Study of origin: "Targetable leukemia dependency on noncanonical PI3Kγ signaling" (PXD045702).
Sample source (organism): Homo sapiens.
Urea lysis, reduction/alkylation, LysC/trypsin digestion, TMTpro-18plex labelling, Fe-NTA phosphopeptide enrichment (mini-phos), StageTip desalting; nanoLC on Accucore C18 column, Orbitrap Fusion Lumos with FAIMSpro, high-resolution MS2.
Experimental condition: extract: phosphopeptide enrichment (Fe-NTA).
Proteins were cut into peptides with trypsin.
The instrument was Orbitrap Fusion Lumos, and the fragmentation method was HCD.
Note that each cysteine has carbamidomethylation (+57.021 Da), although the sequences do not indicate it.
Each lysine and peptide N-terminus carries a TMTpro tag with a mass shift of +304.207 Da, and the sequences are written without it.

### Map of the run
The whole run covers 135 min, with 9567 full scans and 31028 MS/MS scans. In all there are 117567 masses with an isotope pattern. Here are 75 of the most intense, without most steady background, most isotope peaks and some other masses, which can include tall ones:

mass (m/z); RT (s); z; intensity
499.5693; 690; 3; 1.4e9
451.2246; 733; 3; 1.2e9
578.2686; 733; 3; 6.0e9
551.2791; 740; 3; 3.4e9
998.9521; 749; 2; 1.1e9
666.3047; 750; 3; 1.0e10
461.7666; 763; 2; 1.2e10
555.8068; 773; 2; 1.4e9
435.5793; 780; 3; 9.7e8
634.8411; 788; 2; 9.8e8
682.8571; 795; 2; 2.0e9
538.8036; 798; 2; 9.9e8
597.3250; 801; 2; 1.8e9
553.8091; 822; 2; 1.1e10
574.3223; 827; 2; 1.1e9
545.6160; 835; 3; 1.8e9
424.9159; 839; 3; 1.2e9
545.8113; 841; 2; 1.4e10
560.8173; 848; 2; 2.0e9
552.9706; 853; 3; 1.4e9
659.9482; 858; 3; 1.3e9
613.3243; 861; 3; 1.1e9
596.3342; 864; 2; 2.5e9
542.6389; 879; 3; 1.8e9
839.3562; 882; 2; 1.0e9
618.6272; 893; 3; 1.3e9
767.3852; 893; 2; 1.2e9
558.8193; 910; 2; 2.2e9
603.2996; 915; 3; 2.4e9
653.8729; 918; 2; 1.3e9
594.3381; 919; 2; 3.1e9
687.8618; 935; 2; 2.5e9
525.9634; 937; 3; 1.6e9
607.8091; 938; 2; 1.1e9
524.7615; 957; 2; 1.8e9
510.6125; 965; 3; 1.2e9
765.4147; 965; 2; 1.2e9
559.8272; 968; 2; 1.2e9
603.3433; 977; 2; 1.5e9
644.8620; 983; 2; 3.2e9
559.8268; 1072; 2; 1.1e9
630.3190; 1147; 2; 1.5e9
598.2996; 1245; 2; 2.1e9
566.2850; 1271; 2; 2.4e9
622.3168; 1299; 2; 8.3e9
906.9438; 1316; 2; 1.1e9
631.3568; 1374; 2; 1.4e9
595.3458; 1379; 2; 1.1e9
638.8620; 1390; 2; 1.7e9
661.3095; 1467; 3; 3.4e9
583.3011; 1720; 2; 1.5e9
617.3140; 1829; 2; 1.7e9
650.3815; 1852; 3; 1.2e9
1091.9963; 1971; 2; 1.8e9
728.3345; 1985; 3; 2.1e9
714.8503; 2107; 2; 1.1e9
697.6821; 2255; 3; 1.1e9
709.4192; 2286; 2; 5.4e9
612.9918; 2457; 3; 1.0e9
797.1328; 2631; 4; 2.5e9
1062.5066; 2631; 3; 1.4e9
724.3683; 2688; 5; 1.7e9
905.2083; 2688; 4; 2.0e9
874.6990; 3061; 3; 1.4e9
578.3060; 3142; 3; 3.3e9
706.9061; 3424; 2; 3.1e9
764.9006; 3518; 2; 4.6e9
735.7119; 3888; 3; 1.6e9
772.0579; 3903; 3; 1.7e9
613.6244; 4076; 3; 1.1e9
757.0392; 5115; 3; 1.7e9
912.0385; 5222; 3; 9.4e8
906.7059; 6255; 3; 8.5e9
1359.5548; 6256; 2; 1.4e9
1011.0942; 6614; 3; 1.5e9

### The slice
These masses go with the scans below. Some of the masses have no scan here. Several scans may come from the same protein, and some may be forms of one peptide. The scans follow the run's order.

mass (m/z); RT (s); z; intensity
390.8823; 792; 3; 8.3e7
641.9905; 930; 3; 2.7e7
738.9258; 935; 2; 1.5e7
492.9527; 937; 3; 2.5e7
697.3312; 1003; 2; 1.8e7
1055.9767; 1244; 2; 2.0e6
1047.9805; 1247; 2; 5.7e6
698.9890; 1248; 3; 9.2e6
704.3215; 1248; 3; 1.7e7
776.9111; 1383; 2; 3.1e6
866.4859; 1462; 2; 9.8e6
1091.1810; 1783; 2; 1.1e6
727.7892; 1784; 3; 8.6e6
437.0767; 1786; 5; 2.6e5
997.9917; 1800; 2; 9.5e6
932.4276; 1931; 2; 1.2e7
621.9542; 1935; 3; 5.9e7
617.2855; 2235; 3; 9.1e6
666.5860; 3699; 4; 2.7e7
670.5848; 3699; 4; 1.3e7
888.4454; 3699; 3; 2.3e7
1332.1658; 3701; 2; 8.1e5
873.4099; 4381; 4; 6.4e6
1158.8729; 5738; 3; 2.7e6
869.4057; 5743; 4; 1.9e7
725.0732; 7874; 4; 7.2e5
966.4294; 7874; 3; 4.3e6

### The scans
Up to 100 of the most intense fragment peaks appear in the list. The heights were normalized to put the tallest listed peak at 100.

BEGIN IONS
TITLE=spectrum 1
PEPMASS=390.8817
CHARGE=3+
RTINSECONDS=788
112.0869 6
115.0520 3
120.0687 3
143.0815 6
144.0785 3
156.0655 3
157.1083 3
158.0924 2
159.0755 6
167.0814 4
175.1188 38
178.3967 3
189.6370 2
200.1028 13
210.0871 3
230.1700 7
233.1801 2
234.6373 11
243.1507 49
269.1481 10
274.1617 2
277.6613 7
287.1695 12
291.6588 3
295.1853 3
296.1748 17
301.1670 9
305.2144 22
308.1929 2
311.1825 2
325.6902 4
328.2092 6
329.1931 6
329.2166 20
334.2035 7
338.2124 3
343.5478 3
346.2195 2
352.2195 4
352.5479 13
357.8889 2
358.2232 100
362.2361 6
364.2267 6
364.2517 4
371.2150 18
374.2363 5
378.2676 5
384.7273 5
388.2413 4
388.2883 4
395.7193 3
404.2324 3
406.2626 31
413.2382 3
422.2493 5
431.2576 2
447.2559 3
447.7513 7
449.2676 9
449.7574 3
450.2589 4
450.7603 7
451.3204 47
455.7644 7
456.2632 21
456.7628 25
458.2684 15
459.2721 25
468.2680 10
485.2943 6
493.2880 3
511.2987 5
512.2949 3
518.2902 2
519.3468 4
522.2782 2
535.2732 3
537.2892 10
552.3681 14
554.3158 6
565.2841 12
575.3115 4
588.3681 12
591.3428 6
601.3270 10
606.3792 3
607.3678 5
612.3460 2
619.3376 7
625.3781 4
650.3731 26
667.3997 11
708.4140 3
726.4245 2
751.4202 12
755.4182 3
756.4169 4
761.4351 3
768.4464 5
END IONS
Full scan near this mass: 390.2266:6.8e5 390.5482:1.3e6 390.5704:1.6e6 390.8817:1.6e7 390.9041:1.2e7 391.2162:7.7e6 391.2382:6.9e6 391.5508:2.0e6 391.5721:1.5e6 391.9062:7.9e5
Explained peaks: 175.1188: y(1)+ +R | 388.2413: y(3)+ +GR | 485.2943: y(4)+ +P | 243.1507: y(4)++ | 406.2626: b(1)+ +T | 519.3468: b(2)+ +L | 157.1083: y(1)-H2O+ | 158.0924: y(1)-NH3+ | 371.2150: y(3)-NH3+ | 468.2680: y(4)-NH3+ | 234.6373: y(4)-NH3++ | 554.3158: y(5)-H3PO4+ | 277.6613: y(5)-H3PO4++ | 667.3997: y(6)-H3PO4+ | 334.2035: y(6)-H3PO4++ | 588.3681: b(3)-H3PO4+ | 378.2676: a(1)+ | 358.2232: precursor-H3PO4+++ | 311.1825: internal-PGR | 112.0869: immonium R-NH3 | 305.2144: whole tag
Best match: TLS[Phospho]PGRR, 98%
Source protein: Serine/threonine-protein kinase PRP4 homolog (PRP4K, Q13523)

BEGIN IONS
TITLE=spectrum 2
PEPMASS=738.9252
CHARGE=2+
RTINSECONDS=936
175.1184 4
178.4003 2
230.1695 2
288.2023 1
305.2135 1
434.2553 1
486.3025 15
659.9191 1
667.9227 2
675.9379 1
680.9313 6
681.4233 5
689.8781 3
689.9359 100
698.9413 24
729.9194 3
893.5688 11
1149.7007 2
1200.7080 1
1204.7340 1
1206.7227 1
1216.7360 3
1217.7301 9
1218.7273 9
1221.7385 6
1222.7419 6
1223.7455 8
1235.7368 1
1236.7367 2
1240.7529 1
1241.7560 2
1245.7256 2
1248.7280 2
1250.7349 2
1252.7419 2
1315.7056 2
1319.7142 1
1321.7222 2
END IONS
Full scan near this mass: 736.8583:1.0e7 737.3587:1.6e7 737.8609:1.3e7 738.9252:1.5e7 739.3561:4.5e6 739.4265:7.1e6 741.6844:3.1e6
Explained peaks: 175.1184: y(1)+ +R | 288.2023: y(2)+ +L | 486.3025: y(4)+ +PT | 893.5688: b(3)-H3PO4+ | 1204.7340: b(6)-H3PO4+ | 689.9359: precursor-H3PO4++ | 729.9194: precursor-H2O++ | 305.2135: whole tag
Best match: SKS[Phospho]PTLR, 85%; alternatively S[Phospho]KSPTLR, 10%
The peaks do not settle the modification site.
Source protein: Serine/threonine-protein kinase PRP4 homolog (PRP4K, Q13523)

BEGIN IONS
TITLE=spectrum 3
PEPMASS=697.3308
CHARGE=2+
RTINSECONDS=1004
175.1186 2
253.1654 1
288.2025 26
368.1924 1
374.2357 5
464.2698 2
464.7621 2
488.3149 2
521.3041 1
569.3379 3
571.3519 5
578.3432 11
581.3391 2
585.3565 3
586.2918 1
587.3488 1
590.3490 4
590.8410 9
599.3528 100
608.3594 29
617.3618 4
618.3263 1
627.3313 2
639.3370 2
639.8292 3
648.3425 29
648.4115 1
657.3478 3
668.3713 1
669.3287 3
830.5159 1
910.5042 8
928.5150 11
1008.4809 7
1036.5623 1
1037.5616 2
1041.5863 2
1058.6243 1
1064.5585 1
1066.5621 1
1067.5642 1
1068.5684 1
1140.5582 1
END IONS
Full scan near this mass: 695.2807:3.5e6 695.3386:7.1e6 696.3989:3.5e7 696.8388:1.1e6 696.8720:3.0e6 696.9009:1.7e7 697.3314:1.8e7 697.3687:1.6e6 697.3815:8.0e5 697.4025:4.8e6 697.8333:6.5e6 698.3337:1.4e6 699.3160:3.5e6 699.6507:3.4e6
Explained peaks: 175.1186: y(1)+ +R | 288.2025: y(2)+ +L | 599.3528: y(5)+ +PVD | 581.3391: y(5)-H2O+ | 668.3713: y(6)-H3PO4+ | 1008.4809: b(6)-H3PO4+ | 648.3425: precursor-H3PO4++
Best match: S[Phospho]RS[Phospho]PVDLR, 95%
Source protein: Serine/threonine-protein kinase PRP4 homolog (PRP4K, Q13523)

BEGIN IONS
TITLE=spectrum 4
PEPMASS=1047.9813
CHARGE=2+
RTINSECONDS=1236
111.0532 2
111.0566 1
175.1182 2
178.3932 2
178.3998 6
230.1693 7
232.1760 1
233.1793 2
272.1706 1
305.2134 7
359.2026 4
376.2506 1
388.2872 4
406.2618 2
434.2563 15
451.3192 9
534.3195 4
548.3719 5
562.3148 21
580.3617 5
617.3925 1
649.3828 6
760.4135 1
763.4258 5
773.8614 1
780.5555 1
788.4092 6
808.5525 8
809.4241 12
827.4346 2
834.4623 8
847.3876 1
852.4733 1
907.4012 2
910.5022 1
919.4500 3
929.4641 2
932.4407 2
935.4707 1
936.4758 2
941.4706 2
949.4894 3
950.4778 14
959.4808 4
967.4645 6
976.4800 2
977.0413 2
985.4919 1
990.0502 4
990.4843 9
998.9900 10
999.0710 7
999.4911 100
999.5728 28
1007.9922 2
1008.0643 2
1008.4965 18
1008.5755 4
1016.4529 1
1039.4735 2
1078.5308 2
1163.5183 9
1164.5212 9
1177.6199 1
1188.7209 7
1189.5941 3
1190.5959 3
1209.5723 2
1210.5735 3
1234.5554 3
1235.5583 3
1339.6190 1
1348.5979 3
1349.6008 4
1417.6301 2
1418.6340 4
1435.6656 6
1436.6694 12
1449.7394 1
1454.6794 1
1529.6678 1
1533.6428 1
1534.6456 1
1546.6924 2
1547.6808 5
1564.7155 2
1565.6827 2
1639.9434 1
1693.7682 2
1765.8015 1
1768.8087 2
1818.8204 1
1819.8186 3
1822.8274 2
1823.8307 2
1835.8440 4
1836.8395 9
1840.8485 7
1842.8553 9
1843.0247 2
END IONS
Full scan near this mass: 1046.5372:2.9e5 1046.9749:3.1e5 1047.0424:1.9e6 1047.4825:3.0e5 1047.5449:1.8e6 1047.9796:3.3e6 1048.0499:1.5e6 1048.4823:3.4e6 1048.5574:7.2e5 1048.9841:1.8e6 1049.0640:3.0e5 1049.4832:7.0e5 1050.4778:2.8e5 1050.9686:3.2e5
Explained peaks: 451.3192: y(1)+ +K | 580.3617: y(2)+ +E | 932.4407: y(5)+ +ANS[Phospho] | 1533.6428: y(10)+ | 434.2563: b(1)+ +E | 562.3148: b(2)+ +Q | 788.4092: b(4)+ +PE | 919.4500: b(5)+ +M | 1163.5183: b(7)+ +ED | 1234.5554: b(8)+ +A | 1348.5979: b(9)+ +N | 649.3828: y(3)-H3PO4+ | 763.4258: y(4)-H3PO4+ | 834.4623: y(5)-H3PO4+ | 949.4894: y(6)-H3PO4+ | 1078.5308: y(7)-H3PO4+ | 1209.5723: y(8)-H3PO4+ | 1435.6656: y(10)-H3PO4+ | 1417.6301: b(10)-H3PO4+ | 406.2618: a(1)+ | 534.3195: a(2)+ | 760.4135: a(4)+ | 998.9900: precursor-H3PO4++ | 1039.4735: precursor-NH3++ | 305.2134: whole tag | 1164.5212: b(7)+ isotope | 1235.5583: b(8)+ isotope | 1534.6456: y(10)+ isotope
Best match: EQPEMEDANS[Phospho]EK, 99%
Source protein: Serine/threonine-protein kinase PRP4 homolog (PRP4K, Q13523)

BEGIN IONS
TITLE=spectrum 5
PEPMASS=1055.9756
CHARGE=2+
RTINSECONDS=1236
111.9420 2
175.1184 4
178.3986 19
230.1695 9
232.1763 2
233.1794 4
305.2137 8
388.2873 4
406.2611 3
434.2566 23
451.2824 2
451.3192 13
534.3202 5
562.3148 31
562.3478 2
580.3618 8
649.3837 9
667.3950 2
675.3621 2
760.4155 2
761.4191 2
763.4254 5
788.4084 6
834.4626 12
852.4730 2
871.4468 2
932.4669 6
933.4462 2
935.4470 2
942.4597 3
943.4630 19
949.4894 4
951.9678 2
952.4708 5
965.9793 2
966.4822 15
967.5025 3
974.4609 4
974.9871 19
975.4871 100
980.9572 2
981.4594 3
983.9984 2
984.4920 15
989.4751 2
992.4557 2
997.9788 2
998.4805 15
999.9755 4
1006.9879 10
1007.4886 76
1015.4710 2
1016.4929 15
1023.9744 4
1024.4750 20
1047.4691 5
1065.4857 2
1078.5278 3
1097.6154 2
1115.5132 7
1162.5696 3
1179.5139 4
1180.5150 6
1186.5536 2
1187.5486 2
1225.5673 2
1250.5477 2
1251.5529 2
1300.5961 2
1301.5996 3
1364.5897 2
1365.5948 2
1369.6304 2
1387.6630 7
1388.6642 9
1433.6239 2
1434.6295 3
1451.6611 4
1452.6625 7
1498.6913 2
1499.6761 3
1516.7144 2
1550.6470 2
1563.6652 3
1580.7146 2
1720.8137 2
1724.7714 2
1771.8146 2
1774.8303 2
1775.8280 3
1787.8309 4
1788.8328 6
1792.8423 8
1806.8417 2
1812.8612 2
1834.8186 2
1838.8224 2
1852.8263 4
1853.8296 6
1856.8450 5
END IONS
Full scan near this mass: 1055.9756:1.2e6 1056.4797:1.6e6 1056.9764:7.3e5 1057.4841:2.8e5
Compared with scan 4, the neutral mass is about 15.99 Da heavier. The peaks in common include that scan's b(1)+, b(2)+, b(4)+, y(1)+ and y(2)+. Moved by the same mass: that scan's b(5)+ to 935.4470, b(7)+ to 1179.5139, b(8)+ to 1250.5477, b(9)+ to 1364.5897.
Explained peaks: 451.3192: y(1)+ +K | 580.3618: y(2)+ +E | 1047.4691: y(6)+ | 434.2566: b(1)+ +E | 562.3148: b(2)+ +Q | 788.4084: b(4)+ +PE | 935.4470: b(5)+ +M[Oxidation] | 1179.5139: b(7)+ +ED | 1250.5477: b(8)+ +A | 1364.5897: b(9)+ +N | 562.3478: y(2)-H2O+ | 649.3837: y(3)-H3PO4+ | 763.4254: y(4)-H3PO4+ | 834.4626: y(5)-H3PO4+ | 949.4894: y(6)-H3PO4+ | 1078.5278: y(7)-H3PO4+ | 1225.5673: y(8)-H3PO4+ | 1451.6611: y(10)-H3PO4+ | 871.4468: b(5)-CH4SO+ | 1115.5132: b(7)-CH4SO+ | 1186.5536: b(8)-CH4SO+ | 1300.5961: b(9)-CH4SO+ | 1433.6239: b(10)-H3PO4+ | 406.2611: a(1)+ | 534.3202: a(2)+ | 760.4155: a(4)+ | 1006.9879: precursor-H3PO4++ | 1023.9744: precursor-CH4SO++ | 305.2137: whole tag | 1187.5486: b(8)-CH4SO+ isotope | 1251.5529: b(8)+ isotope | 1365.5948: b(9)+ isotope
Best match: EQPEM[Oxidation]EDANS[Phospho]EK, 99%
Source protein: Serine/threonine-protein kinase PRP4 homolog (PRP4K, Q13523)

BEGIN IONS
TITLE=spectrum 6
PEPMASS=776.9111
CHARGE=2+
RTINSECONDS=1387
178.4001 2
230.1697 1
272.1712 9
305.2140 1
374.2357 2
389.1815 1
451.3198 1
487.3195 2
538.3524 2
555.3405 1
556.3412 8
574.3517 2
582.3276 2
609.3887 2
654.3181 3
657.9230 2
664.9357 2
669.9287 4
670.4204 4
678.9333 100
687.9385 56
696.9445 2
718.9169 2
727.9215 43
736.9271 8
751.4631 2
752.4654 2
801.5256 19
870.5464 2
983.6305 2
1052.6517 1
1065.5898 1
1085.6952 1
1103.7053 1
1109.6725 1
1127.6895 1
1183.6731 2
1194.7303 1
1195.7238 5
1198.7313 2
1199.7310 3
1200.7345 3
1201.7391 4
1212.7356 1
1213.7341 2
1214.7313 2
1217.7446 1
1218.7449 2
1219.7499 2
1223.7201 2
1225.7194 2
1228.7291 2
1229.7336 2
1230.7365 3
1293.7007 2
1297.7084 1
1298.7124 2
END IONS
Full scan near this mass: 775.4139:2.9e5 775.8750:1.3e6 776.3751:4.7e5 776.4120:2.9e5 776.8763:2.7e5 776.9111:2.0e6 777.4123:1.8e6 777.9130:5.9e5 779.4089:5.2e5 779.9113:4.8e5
Explained peaks: 272.1712: y(2)+ +PR | 801.5256: y(4)+ +PK | 870.5464: y(5)-H3PO4+ | 983.6305: y(6)-H3PO4+ | 487.3195: b(2)-H3PO4+ | 654.3181: b(3)-H3PO4+ | 1183.6731: b(5)-H3PO4+ | 727.9215: precursor-H3PO4++ | 305.2140: whole tag
Best match: S[Phospho]LS[Phospho]PKPR, 99%
Source protein: Serine/threonine-protein kinase PRP4 homolog (PRP4K, Q13523)

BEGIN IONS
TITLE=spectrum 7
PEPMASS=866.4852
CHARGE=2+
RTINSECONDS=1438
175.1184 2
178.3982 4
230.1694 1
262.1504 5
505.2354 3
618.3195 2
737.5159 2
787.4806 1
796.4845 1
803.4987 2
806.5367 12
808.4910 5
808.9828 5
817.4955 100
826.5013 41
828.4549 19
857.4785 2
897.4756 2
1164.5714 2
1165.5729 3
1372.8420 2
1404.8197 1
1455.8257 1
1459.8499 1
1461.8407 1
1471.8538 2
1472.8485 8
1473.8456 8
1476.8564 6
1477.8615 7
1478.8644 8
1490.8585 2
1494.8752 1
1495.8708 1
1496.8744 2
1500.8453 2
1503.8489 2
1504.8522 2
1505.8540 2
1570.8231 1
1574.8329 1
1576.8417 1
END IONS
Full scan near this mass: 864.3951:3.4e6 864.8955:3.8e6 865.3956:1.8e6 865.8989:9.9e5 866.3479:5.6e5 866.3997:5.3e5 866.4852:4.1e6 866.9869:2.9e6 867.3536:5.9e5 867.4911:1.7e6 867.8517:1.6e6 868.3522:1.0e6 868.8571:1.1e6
Explained peaks: 175.1184: y(1)+ +R | 262.1504: y(2)+ +S | 505.2354: y(4)+ +NE | 618.3195: y(5)+ +I | 828.4549: y(7)+ +PI | 737.5159: b(1)+ +K | 897.4756: y(8)-H3PO4+ | 806.5367: b(2)-H3PO4+ | 1372.8420: b(7)-H3PO4+ | 817.4955: precursor-H3PO4++ | 857.4785: precursor-H2O++
Best match: KS[Phospho]PIINESR, 99%
Source protein: Serine/threonine-protein kinase PRP4 homolog (PRP4K, Q13523)

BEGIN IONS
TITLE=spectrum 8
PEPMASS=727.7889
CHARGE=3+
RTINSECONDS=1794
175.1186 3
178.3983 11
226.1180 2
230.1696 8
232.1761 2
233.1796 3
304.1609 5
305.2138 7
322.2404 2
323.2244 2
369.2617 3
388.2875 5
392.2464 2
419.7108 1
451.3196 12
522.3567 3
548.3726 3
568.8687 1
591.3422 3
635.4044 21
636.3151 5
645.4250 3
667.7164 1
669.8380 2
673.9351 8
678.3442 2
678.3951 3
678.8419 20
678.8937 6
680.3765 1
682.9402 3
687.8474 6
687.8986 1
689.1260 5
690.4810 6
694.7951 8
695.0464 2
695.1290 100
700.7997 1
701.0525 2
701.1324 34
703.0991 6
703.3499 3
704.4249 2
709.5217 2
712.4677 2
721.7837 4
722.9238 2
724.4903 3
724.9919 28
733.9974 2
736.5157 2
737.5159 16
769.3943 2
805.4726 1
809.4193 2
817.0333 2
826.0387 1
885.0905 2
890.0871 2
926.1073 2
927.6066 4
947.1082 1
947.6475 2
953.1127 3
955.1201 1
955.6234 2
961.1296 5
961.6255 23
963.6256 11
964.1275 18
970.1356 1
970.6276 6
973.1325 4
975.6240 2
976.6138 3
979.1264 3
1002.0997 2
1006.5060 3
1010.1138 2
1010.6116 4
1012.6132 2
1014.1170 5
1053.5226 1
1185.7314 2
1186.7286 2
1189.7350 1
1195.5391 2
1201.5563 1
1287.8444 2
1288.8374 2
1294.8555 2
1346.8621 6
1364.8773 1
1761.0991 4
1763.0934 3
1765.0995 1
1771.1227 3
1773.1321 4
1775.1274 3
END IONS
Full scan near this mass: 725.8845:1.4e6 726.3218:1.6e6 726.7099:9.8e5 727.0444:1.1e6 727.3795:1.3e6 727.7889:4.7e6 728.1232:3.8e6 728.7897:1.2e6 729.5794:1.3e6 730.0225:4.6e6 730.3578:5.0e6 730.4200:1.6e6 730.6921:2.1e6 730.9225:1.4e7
Explained peaks: 451.3196: y(1)+ +K | 635.4044: y(3)+ +PS | 722.9238: y(7)++ | 737.5159: b(1)+ +K | 369.2617: b(1)++ | 947.6475: b(3)+ +PI | 690.4810: b(4)++ +K | 704.4249: y(4)-H3PO4+ | 568.8687: y(5)-H3PO4++ | 1346.8621: y(7)-H3PO4+ | 673.9351: y(7)-H3PO4++ | 724.9919: b(5)-H3PO4++ | 817.0333: b(7)-H3PO4++ | 709.5217: a(1)+ | 695.1290: precursor-H3PO4+++ | 721.7837: precursor-H2O+++ | 305.2138: whole tag
Best match: KPIKS[Phospho]PSK, 95%
Source protein: Serine/threonine-protein kinase PRP4 homolog (PRP4K, Q13523)

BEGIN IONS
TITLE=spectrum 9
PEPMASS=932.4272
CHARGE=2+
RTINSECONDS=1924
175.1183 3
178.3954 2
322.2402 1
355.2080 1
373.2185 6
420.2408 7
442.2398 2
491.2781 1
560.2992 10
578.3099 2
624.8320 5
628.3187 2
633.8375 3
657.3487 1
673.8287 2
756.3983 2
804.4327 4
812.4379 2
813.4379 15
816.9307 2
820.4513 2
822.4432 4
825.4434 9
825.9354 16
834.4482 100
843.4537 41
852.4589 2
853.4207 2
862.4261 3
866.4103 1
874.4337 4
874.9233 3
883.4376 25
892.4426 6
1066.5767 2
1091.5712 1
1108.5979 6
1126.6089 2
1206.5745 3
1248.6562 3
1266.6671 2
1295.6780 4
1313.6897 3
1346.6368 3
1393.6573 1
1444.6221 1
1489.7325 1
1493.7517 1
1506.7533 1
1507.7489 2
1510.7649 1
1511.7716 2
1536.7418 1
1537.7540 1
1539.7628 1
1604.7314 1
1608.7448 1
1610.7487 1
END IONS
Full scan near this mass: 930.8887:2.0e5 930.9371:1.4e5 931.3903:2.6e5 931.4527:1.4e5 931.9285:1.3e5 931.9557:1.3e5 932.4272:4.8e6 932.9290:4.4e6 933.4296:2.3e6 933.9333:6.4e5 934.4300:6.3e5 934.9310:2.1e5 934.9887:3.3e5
Explained peaks: 175.1183: y(1)+ +R | 373.2185: y(3)+ +PT | 1206.5745: y(9)+ | 1444.6221: y(11)+ +AS[Phospho] | 420.2408: b(1)+ +D | 491.2781: b(2)+ +A | 355.2080: y(3)-H2O+ | 442.2398: y(4)-H3PO4+ | 628.3187: y(5)-H3PO4+ | 1108.5979: y(9)-H3PO4+ | 1346.6368: y(11)-H3PO4+ | 560.2992: b(3)-H3PO4+ | 657.3487: b(4)-H3PO4+ | 1393.6573: b(9)-H3PO4+ | 883.4376: precursor-H3PO4++
Best match: DAS[Phospho]PINRWS[Phospho]PTR, 95%
Source protein: Serine/threonine-protein kinase PRP4 homolog (PRP4K, Q13523)

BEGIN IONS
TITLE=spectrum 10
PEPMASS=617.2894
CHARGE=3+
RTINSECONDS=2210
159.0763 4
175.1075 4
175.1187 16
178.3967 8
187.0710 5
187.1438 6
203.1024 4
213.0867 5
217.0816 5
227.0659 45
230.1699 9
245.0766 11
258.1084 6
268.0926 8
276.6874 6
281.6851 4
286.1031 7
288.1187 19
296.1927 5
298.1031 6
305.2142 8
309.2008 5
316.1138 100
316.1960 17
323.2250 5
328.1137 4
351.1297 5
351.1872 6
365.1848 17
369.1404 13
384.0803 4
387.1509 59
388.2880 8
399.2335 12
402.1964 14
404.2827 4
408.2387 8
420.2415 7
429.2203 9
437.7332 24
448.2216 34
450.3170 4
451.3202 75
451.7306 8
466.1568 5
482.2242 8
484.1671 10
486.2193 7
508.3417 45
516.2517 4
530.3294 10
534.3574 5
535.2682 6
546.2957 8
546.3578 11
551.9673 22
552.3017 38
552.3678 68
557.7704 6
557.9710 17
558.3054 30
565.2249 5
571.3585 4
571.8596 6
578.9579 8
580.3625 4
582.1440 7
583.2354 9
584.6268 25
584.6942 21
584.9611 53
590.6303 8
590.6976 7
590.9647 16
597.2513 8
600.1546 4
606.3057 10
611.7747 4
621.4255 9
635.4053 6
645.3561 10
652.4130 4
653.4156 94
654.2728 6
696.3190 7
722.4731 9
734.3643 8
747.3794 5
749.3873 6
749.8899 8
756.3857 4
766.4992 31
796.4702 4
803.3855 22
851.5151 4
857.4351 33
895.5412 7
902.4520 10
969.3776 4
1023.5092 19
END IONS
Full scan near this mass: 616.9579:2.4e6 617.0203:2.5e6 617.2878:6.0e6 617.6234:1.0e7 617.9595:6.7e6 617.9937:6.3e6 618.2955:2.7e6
Explained peaks: 175.1187: y(1)+ +R | 530.3294: y(4)+ +ILE | 645.3561: y(5)+ +D | 857.4351: y(7)+ +PD | 429.2203: y(7)++ | 281.6851: b(2)++ +TR | 365.1848: b(3)++ +S[Phospho] | 399.2335: y(3)-H2O+ | 1023.5092: y(9)-H3PO4+ | 316.1960: b(3)-H3PO4++ | 448.2216: b(5)-H3PO4++ | 611.7747: b(8)-H3PO4++ | 584.6268: precursor-H3PO4+++ | 305.2142: whole tag
Best match: TRS[Phospho]PS[Phospho]PDDILER, 85%; alternatively anything else, 15%
Source protein: Serine/threonine-protein kinase PRP4 homolog (PRP4K, Q13523)

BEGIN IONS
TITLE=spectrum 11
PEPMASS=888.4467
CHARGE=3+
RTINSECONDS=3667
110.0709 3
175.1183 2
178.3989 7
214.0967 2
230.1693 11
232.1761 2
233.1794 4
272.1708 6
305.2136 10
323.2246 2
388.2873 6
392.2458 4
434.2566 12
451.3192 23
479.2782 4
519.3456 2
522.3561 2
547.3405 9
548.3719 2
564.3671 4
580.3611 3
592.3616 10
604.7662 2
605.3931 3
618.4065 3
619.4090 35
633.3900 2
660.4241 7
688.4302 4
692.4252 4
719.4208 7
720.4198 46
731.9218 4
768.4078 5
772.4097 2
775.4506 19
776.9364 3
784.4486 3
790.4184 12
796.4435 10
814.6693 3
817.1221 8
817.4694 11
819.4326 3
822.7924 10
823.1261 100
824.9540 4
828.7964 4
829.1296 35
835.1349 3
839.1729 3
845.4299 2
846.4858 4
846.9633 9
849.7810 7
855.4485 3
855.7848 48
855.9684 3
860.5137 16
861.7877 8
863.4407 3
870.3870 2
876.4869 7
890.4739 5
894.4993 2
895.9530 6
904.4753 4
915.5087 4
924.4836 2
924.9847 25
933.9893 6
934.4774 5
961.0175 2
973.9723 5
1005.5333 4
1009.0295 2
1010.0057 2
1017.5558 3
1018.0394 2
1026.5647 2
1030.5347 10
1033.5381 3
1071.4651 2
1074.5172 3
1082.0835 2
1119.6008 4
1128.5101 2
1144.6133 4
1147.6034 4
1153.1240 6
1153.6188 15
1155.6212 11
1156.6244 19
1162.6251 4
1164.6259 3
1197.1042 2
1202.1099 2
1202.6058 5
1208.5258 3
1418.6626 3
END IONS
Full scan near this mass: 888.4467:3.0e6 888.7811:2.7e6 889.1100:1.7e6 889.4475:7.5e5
Explained peaks: 451.3192: y(1)+ +K | 522.3561: y(2)+ +A | 619.4090: y(3)+ +P | 768.4078: y(8)++ | 434.2566: b(1)+ +E | 547.3405: b(2)+ +I | 660.4241: b(3)+ +I | 775.4506: b(4)+ +D | 846.4858: b(5)+ +A | 1128.5101: b(7)+ +S[Phospho]D | 845.4299: b(9)++ +KE | 688.4302: y(4)-H3PO4+ | 876.4869: y(6)-H3PO4+ | 1005.5333: y(7)-H3PO4+ | 719.4208: y(8)-H3PO4++ | 776.9364: y(9)-H3PO4++ | 895.9530: y(11)-H3PO4++ | 1010.0057: y(13)-H3PO4++ | 915.5087: b(6)-H3PO4+ | 1030.5347: b(7)-H3PO4+ | 731.9218: b(8)-H3PO4++ | 796.4435: b(9)-H3PO4++ | 824.9540: b(10)-H3PO4++ | 890.4739: b(11)-H3PO4++ | 973.9723: b(12)-H3PO4++ | 519.3456: a(2)+ | 855.7848: precursor-H3PO4+++ | 305.2136: whole tag
Best match: EIIDAS[Phospho]DKEGMS[Phospho]PAK, 99%
Source protein: Serine/threonine-protein kinase PRP4 homolog (PRP4K, Q13523)

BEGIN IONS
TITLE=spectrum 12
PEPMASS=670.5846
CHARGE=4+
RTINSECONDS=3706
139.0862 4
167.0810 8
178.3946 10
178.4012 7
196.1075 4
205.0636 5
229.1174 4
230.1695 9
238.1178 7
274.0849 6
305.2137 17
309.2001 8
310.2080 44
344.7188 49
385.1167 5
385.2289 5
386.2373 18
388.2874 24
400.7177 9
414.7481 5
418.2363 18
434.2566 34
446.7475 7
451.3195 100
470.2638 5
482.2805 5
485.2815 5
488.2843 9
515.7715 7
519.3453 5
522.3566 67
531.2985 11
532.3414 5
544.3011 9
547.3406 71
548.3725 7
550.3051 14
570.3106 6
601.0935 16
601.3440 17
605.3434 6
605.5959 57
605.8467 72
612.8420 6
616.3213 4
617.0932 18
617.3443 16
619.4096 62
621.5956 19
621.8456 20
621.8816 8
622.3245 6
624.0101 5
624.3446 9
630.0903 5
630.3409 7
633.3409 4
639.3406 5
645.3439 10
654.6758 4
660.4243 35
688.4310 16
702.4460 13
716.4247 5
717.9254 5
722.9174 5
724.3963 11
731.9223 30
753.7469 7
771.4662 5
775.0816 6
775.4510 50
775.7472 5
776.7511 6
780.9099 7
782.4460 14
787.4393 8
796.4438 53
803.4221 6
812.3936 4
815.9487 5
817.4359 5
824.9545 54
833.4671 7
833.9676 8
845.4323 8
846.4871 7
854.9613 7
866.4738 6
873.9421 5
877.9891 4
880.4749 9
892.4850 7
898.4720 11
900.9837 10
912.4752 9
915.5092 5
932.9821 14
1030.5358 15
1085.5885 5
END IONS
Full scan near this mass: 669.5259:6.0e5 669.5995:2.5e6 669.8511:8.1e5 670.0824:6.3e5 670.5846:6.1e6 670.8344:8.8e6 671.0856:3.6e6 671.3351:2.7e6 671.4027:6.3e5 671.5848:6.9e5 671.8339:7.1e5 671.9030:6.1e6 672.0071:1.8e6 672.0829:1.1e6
Against scan 11, this peptide measures about 15.99 Da heavier. Recurring here: that scan's b(2)+, b(3)+, b(4)+, b(5)+, b(9)++, y(1)+, y(2)+ and y(3)+.
Explained peaks: 451.3195: y(1)+ +K | 522.3566: y(2)+ +A | 619.4096: y(3)+ +P | 310.2080: y(3)++ | 434.2566: b(1)+ +E | 547.3406: b(2)+ +I | 660.4243: b(3)+ +I | 775.4510: b(4)+ +D | 846.4871: b(5)+ +A | 780.9099: b(8)++ +S[Phospho]DK | 845.4323: b(9)++ +E | 873.9421: b(10)++ +G | 688.4310: y(4)-H3PO4+ | 344.7188: y(4)-H3PO4++ | 418.2363: y(5)-H3PO4++ | 892.4850: y(6)-H3PO4+ | 446.7475: y(6)-H3PO4++ | 915.5092: b(6)-H3PO4+ | 1030.5358: b(7)-H3PO4+ | 731.9223: b(8)-H3PO4++ | 796.4438: b(9)-H3PO4++ | 824.9545: b(10)-H3PO4++ | 898.4720: b(11)-H3PO4++ | 519.3453: a(2)+ | 205.0636: internal-GM[Oxidation] | 229.1174: internal-ID | 305.2137: whole tag
Best match: EIIDAS[Phospho]DKEGM[Oxidation]S[Phospho]PAK, 99%
Source protein: Serine/threonine-protein kinase PRP4 homolog (PRP4K, Q13523)

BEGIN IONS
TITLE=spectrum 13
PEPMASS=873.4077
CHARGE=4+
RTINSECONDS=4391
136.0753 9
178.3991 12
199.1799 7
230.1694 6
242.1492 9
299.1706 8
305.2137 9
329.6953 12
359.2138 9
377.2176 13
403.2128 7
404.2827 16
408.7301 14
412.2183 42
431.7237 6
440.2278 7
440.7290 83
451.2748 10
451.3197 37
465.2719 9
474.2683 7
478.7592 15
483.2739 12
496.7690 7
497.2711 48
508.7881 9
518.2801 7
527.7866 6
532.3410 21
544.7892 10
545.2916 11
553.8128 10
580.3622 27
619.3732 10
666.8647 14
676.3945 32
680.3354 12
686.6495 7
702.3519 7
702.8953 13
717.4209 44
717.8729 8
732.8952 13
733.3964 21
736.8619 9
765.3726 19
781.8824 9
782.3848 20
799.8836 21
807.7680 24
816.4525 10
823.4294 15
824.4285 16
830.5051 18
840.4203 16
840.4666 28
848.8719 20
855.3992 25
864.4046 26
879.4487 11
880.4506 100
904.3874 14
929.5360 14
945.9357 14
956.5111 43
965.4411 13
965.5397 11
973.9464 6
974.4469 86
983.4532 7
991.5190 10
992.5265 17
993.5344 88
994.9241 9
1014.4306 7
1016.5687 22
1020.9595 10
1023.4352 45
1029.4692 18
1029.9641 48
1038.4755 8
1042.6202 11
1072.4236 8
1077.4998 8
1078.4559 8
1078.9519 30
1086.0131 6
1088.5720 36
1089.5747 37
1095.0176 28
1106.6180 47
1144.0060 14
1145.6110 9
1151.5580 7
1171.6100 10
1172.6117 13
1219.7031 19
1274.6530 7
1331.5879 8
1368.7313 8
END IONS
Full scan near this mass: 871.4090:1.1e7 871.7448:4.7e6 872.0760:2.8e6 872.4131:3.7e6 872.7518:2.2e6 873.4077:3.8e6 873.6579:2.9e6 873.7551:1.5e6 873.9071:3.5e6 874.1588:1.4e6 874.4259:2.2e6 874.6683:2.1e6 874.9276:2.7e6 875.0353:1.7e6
Explained peaks: 451.3197: y(1)+ +K | 580.3622: y(2)+ +E | 717.4209: y(3)+ +H | 359.2138: y(3)++ | 830.5051: y(4)+ +I | 1016.5687: y(6)+ +GE | 508.7881: y(6)++ | 1145.6110: y(7)+ +E | 1274.6530: y(8)+ +E | 702.3519: y(9)++ +E | 1072.4236: y(15)++ | 404.2827: b(1)+ +V | 532.3410: b(2)+ +Q | 619.3732: b(3)+ +S | 676.3945: b(4)+ +G | 823.4294: b(5)+ +M[Oxidation] | 880.4506: b(6)+ +G | 993.5344: b(7)+ +L | 1106.6180: b(8)+ +I | 1219.7031: b(9)+ +L | 736.8619: y(10)-H3PO4++ | 765.3726: y(11)-H3PO4++ | 848.8719: y(12)-H3PO4++ | 994.9241: y(14)-H3PO4++ | 1023.4352: y(15)-H3PO4++ | 1144.0060: y(17)-H3PO4++ | 816.4525: b(6)-CH4SO+ | 929.5360: b(7)-CH4SO+ | 1042.6202: b(8)-CH4SO+ | 965.5397: a(7)+ | 299.1706: internal-LQG | 136.0753: immonium Y | 305.2137: whole tag
Best match: VQSGM[Oxidation]GLILQGYES[Phospho]GS[Phospho]EEEGEIHEK, 98%
Source protein: Serine/threonine-protein kinase PRP4 homolog (PRP4K, Q13523)

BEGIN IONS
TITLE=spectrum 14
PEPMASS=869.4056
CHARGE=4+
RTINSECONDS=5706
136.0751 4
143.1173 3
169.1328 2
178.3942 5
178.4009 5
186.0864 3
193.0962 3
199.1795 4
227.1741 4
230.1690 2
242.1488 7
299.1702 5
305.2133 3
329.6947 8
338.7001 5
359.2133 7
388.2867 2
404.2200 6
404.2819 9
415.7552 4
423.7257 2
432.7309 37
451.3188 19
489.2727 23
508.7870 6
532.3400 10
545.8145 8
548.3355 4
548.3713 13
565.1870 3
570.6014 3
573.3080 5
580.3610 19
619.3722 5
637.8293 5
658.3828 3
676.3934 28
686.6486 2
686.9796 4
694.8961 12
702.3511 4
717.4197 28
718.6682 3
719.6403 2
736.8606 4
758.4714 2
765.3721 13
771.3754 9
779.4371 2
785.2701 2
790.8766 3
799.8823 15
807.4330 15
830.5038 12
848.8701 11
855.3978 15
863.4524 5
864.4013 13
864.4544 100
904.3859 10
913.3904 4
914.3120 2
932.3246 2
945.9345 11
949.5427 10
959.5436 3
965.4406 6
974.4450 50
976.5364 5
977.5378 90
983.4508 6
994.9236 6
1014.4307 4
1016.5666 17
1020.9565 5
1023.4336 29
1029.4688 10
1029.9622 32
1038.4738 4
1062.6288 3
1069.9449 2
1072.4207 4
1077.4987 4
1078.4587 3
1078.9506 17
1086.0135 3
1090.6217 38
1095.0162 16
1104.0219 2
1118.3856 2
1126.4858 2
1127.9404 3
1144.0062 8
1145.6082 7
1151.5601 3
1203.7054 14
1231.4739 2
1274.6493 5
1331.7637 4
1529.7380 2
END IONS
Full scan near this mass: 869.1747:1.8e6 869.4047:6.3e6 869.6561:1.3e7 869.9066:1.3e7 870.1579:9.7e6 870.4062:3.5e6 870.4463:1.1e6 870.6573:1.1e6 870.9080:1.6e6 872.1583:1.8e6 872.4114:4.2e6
Against scan 13, the neutral mass is about 16.01 Da lighter. Recurring here: scan 13's y(3)++, y(4)+, y(6)+, y(6)++, y(7)+, y(8)+, y(9)++ and y(15)++. Moved by the same mass: that scan's b(5)+ to 807.4330, b(6)+ to 864.4544, b(7)+ to 977.5378, b(8)+ to 1090.6217, b(9)+ to 1203.7054.
Explained peaks: 451.3188: y(1)+ +K | 580.3610: y(2)+ +E | 717.4197: y(3)+ +H | 359.2133: y(3)++ | 830.5038: y(4)+ +I | 415.7552: y(4)++ | 959.5436: y(5)+ +E | 1016.5666: y(6)+ +G | 508.7870: y(6)++ | 1145.6082: y(7)+ +E | 573.3080: y(7)++ | 1274.6493: y(8)+ +E | 637.8293: y(8)++ | 702.3511: y(9)++ +E | 1072.4207: y(15)++ | 404.2819: b(1)+ +V | 532.3400: b(2)+ +Q | 619.3722: b(3)+ +S | 676.3934: b(4)+ +G | 807.4330: b(5)+ +M | 864.4544: b(6)+ +G | 977.5378: b(7)+ +L | 1090.6217: b(8)+ +I | 1203.7054: b(9)+ +L | 1331.7637: b(10)+ +Q | 736.8606: y(10)-H3PO4++ | 1529.7380: y(11)-H3PO4+ | 765.3721: y(11)-H3PO4++ | 848.8701: y(12)-H3PO4++ | 913.3904: y(13)-H3PO4++ | 994.9236: y(14)-H3PO4++ | 1023.4336: y(15)-H3PO4++ | 1127.9404: y(16)-NH3++ | 1144.0062: y(17)-H3PO4++ | 658.3828: b(4)-H2O+ | 779.4371: a(5)+ | 949.5427: a(7)+ | 1062.6288: a(8)+ | 186.0864: internal-QG | 199.1795: internal-LI-CO | 227.1741: internal-LI | 242.1488: internal-LQ | 299.1702: internal-LQG | 136.0751: immonium Y | 305.2133: whole tag
Best match: VQSGMGLILQGYES[Phospho]GS[Phospho]EEEGEIHEK, 99%
Source protein: Serine/threonine-protein kinase PRP4 homolog (PRP4K, Q13523)

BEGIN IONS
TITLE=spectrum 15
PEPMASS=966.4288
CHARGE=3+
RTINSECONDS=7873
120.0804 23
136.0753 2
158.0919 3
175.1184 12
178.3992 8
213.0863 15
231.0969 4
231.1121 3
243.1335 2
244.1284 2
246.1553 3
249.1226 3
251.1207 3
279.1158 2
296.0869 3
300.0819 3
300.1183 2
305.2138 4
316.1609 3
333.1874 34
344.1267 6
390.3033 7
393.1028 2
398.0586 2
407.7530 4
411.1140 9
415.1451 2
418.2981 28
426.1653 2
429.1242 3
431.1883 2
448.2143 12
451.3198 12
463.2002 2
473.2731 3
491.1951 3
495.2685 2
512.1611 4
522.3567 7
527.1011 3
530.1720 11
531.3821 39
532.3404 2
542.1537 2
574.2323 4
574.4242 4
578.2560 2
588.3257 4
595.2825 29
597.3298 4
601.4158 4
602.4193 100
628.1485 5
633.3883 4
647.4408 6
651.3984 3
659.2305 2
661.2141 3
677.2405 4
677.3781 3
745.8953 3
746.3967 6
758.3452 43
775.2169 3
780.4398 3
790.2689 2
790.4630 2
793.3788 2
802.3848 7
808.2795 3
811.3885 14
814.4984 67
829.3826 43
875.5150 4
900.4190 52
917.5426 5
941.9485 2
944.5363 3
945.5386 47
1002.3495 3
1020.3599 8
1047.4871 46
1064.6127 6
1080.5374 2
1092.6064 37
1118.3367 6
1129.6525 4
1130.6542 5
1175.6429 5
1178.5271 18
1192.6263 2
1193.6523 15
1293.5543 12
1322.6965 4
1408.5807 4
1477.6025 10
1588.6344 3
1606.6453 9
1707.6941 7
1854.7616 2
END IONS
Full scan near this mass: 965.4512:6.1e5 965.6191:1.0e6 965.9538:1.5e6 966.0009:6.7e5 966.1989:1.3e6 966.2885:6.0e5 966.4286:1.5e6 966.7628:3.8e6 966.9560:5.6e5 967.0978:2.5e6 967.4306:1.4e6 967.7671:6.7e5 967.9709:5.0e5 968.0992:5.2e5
Explained peaks: 175.1184: y(1)+ +R | 246.1553: y(2)+ +A | 333.1874: y(3)+ +S | 448.2143: y(4)+ +D | 595.2825: y(5)+ +F | 758.3452: y(6)+ +Y | 829.3826: y(7)+ +A | 900.4190: y(8)+ +A | 1047.4871: y(9)+ +F | 1178.5271: y(10)+ +M | 1293.5543: y(11)+ +D | 1408.5807: y(12)+ +D | 418.2981: b(1)+ +L | 531.3821: b(2)+ +L | 602.4193: b(3)+ +A | 814.4984: b(5)+ +PD | 945.5386: b(6)+ +M | 1092.6064: b(7)+ +F | 1193.6523: b(8)+ +T | 1322.6965: b(9)+ +E | 158.0919: y(1)-NH3+ | 316.1609: y(3)-NH3+ | 431.1883: y(4)-NH3+ | 578.2560: y(5)-NH3+ | 1477.6025: y(13)-H3PO4+ | 1606.6453: y(14)-H3PO4+ | 1707.6941: y(15)-H3PO4+ | 1854.7616: y(16)-H3PO4+ | 1175.6429: b(8)-H2O+ | 390.3033: a(1)+ | 574.4242: a(3)+ | 917.5426: a(6)+ | 1064.6127: a(7)+ | 213.0863: internal-PD | 231.0969: internal-TE | 231.1121: internal-FT-H2O | 249.1226: internal-FT | 251.1207: internal-MF-CO | 279.1158: internal-MF | 344.1267: internal-PDM | 398.0586: internal-S[Phospho]DD | 426.1653: internal-YFD | 491.1951: internal-PDMF | 527.1011: internal-ES[Phospho]DD | 120.0804: immonium F | 136.0753: immonium Y | 305.2138: whole tag
Best match: LLAPDMFTES[Phospho]DDMFAAYFDSAR, 99%
Source protein: Serine/threonine-protein kinase PRP4 homolog (PRP4K, Q13523)

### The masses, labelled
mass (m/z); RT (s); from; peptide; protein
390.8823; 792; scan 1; TLS[Phospho]PGRR; PRP4K
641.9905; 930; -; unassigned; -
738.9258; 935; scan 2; SKS[Phospho]PTLR (site uncertain); PRP4K
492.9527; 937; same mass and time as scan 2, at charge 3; SKS[Phospho]PTLR (site uncertain); PRP4K
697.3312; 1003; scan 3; S[Phospho]RS[Phospho]PVDLR; PRP4K
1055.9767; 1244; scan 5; EQPEM[Oxidation]EDANS[Phospho]EK; PRP4K
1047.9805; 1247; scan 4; EQPEMEDANS[Phospho]EK; PRP4K
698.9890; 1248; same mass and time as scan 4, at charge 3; EQPEMEDANS[Phospho]EK; PRP4K
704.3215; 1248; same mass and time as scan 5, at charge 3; EQPEM[Oxidation]EDANS[Phospho]EK; PRP4K
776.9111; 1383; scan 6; S[Phospho]LS[Phospho]PKPR; PRP4K
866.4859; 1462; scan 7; KS[Phospho]PIINESR; PRP4K
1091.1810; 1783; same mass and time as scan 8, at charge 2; KPIKS[Phospho]PSK; PRP4K
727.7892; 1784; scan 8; KPIKS[Phospho]PSK; PRP4K
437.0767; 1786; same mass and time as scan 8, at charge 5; KPIKS[Phospho]PSK; PRP4K
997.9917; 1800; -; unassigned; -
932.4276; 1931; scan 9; DAS[Phospho]PINRWS[Phospho]PTR; PRP4K
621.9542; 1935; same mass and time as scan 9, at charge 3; DAS[Phospho]PINRWS[Phospho]PTR; PRP4K
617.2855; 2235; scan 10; TRS[Phospho]PS[Phospho]PDDILER; PRP4K
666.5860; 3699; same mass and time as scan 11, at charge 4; EIIDAS[Phospho]DKEGMS[Phospho]PAK; PRP4K
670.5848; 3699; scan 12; EIIDAS[Phospho]DKEGM[Oxidation]S[Phospho]PAK; PRP4K
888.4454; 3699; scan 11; EIIDAS[Phospho]DKEGMS[Phospho]PAK; PRP4K
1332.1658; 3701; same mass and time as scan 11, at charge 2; EIIDAS[Phospho]DKEGMS[Phospho]PAK; PRP4K
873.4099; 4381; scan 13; VQSGM[Oxidation]GLILQGYES[Phospho]GS[Phospho]EEEGEIHEK; PRP4K
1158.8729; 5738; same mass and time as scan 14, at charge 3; VQSGMGLILQGYES[Phospho]GS[Phospho]EEEGEIHEK; PRP4K
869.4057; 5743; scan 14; VQSGMGLILQGYES[Phospho]GS[Phospho]EEEGEIHEK; PRP4K
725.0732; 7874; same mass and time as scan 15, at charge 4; LLAPDMFTES[Phospho]DDMFAAYFDSAR; PRP4K
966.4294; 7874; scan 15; LLAPDMFTES[Phospho]DDMFAAYFDSAR; PRP4K

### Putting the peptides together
- Scans 1, 2, 3, 4, 5, 6, 7, 8, 9, 10, 11, 12, 13, 14 and 15: 12 peptides of Serine/threonine-protein kinase PRP4 homolog (PRP4K, Q13523). These scans cover residues 11-22, 82-96, 129-153, 239-245, 276-284, 292-299, 324-331, 354-360, 385-391, 429-440, 576-587 and 627-648 of its 1007 residues.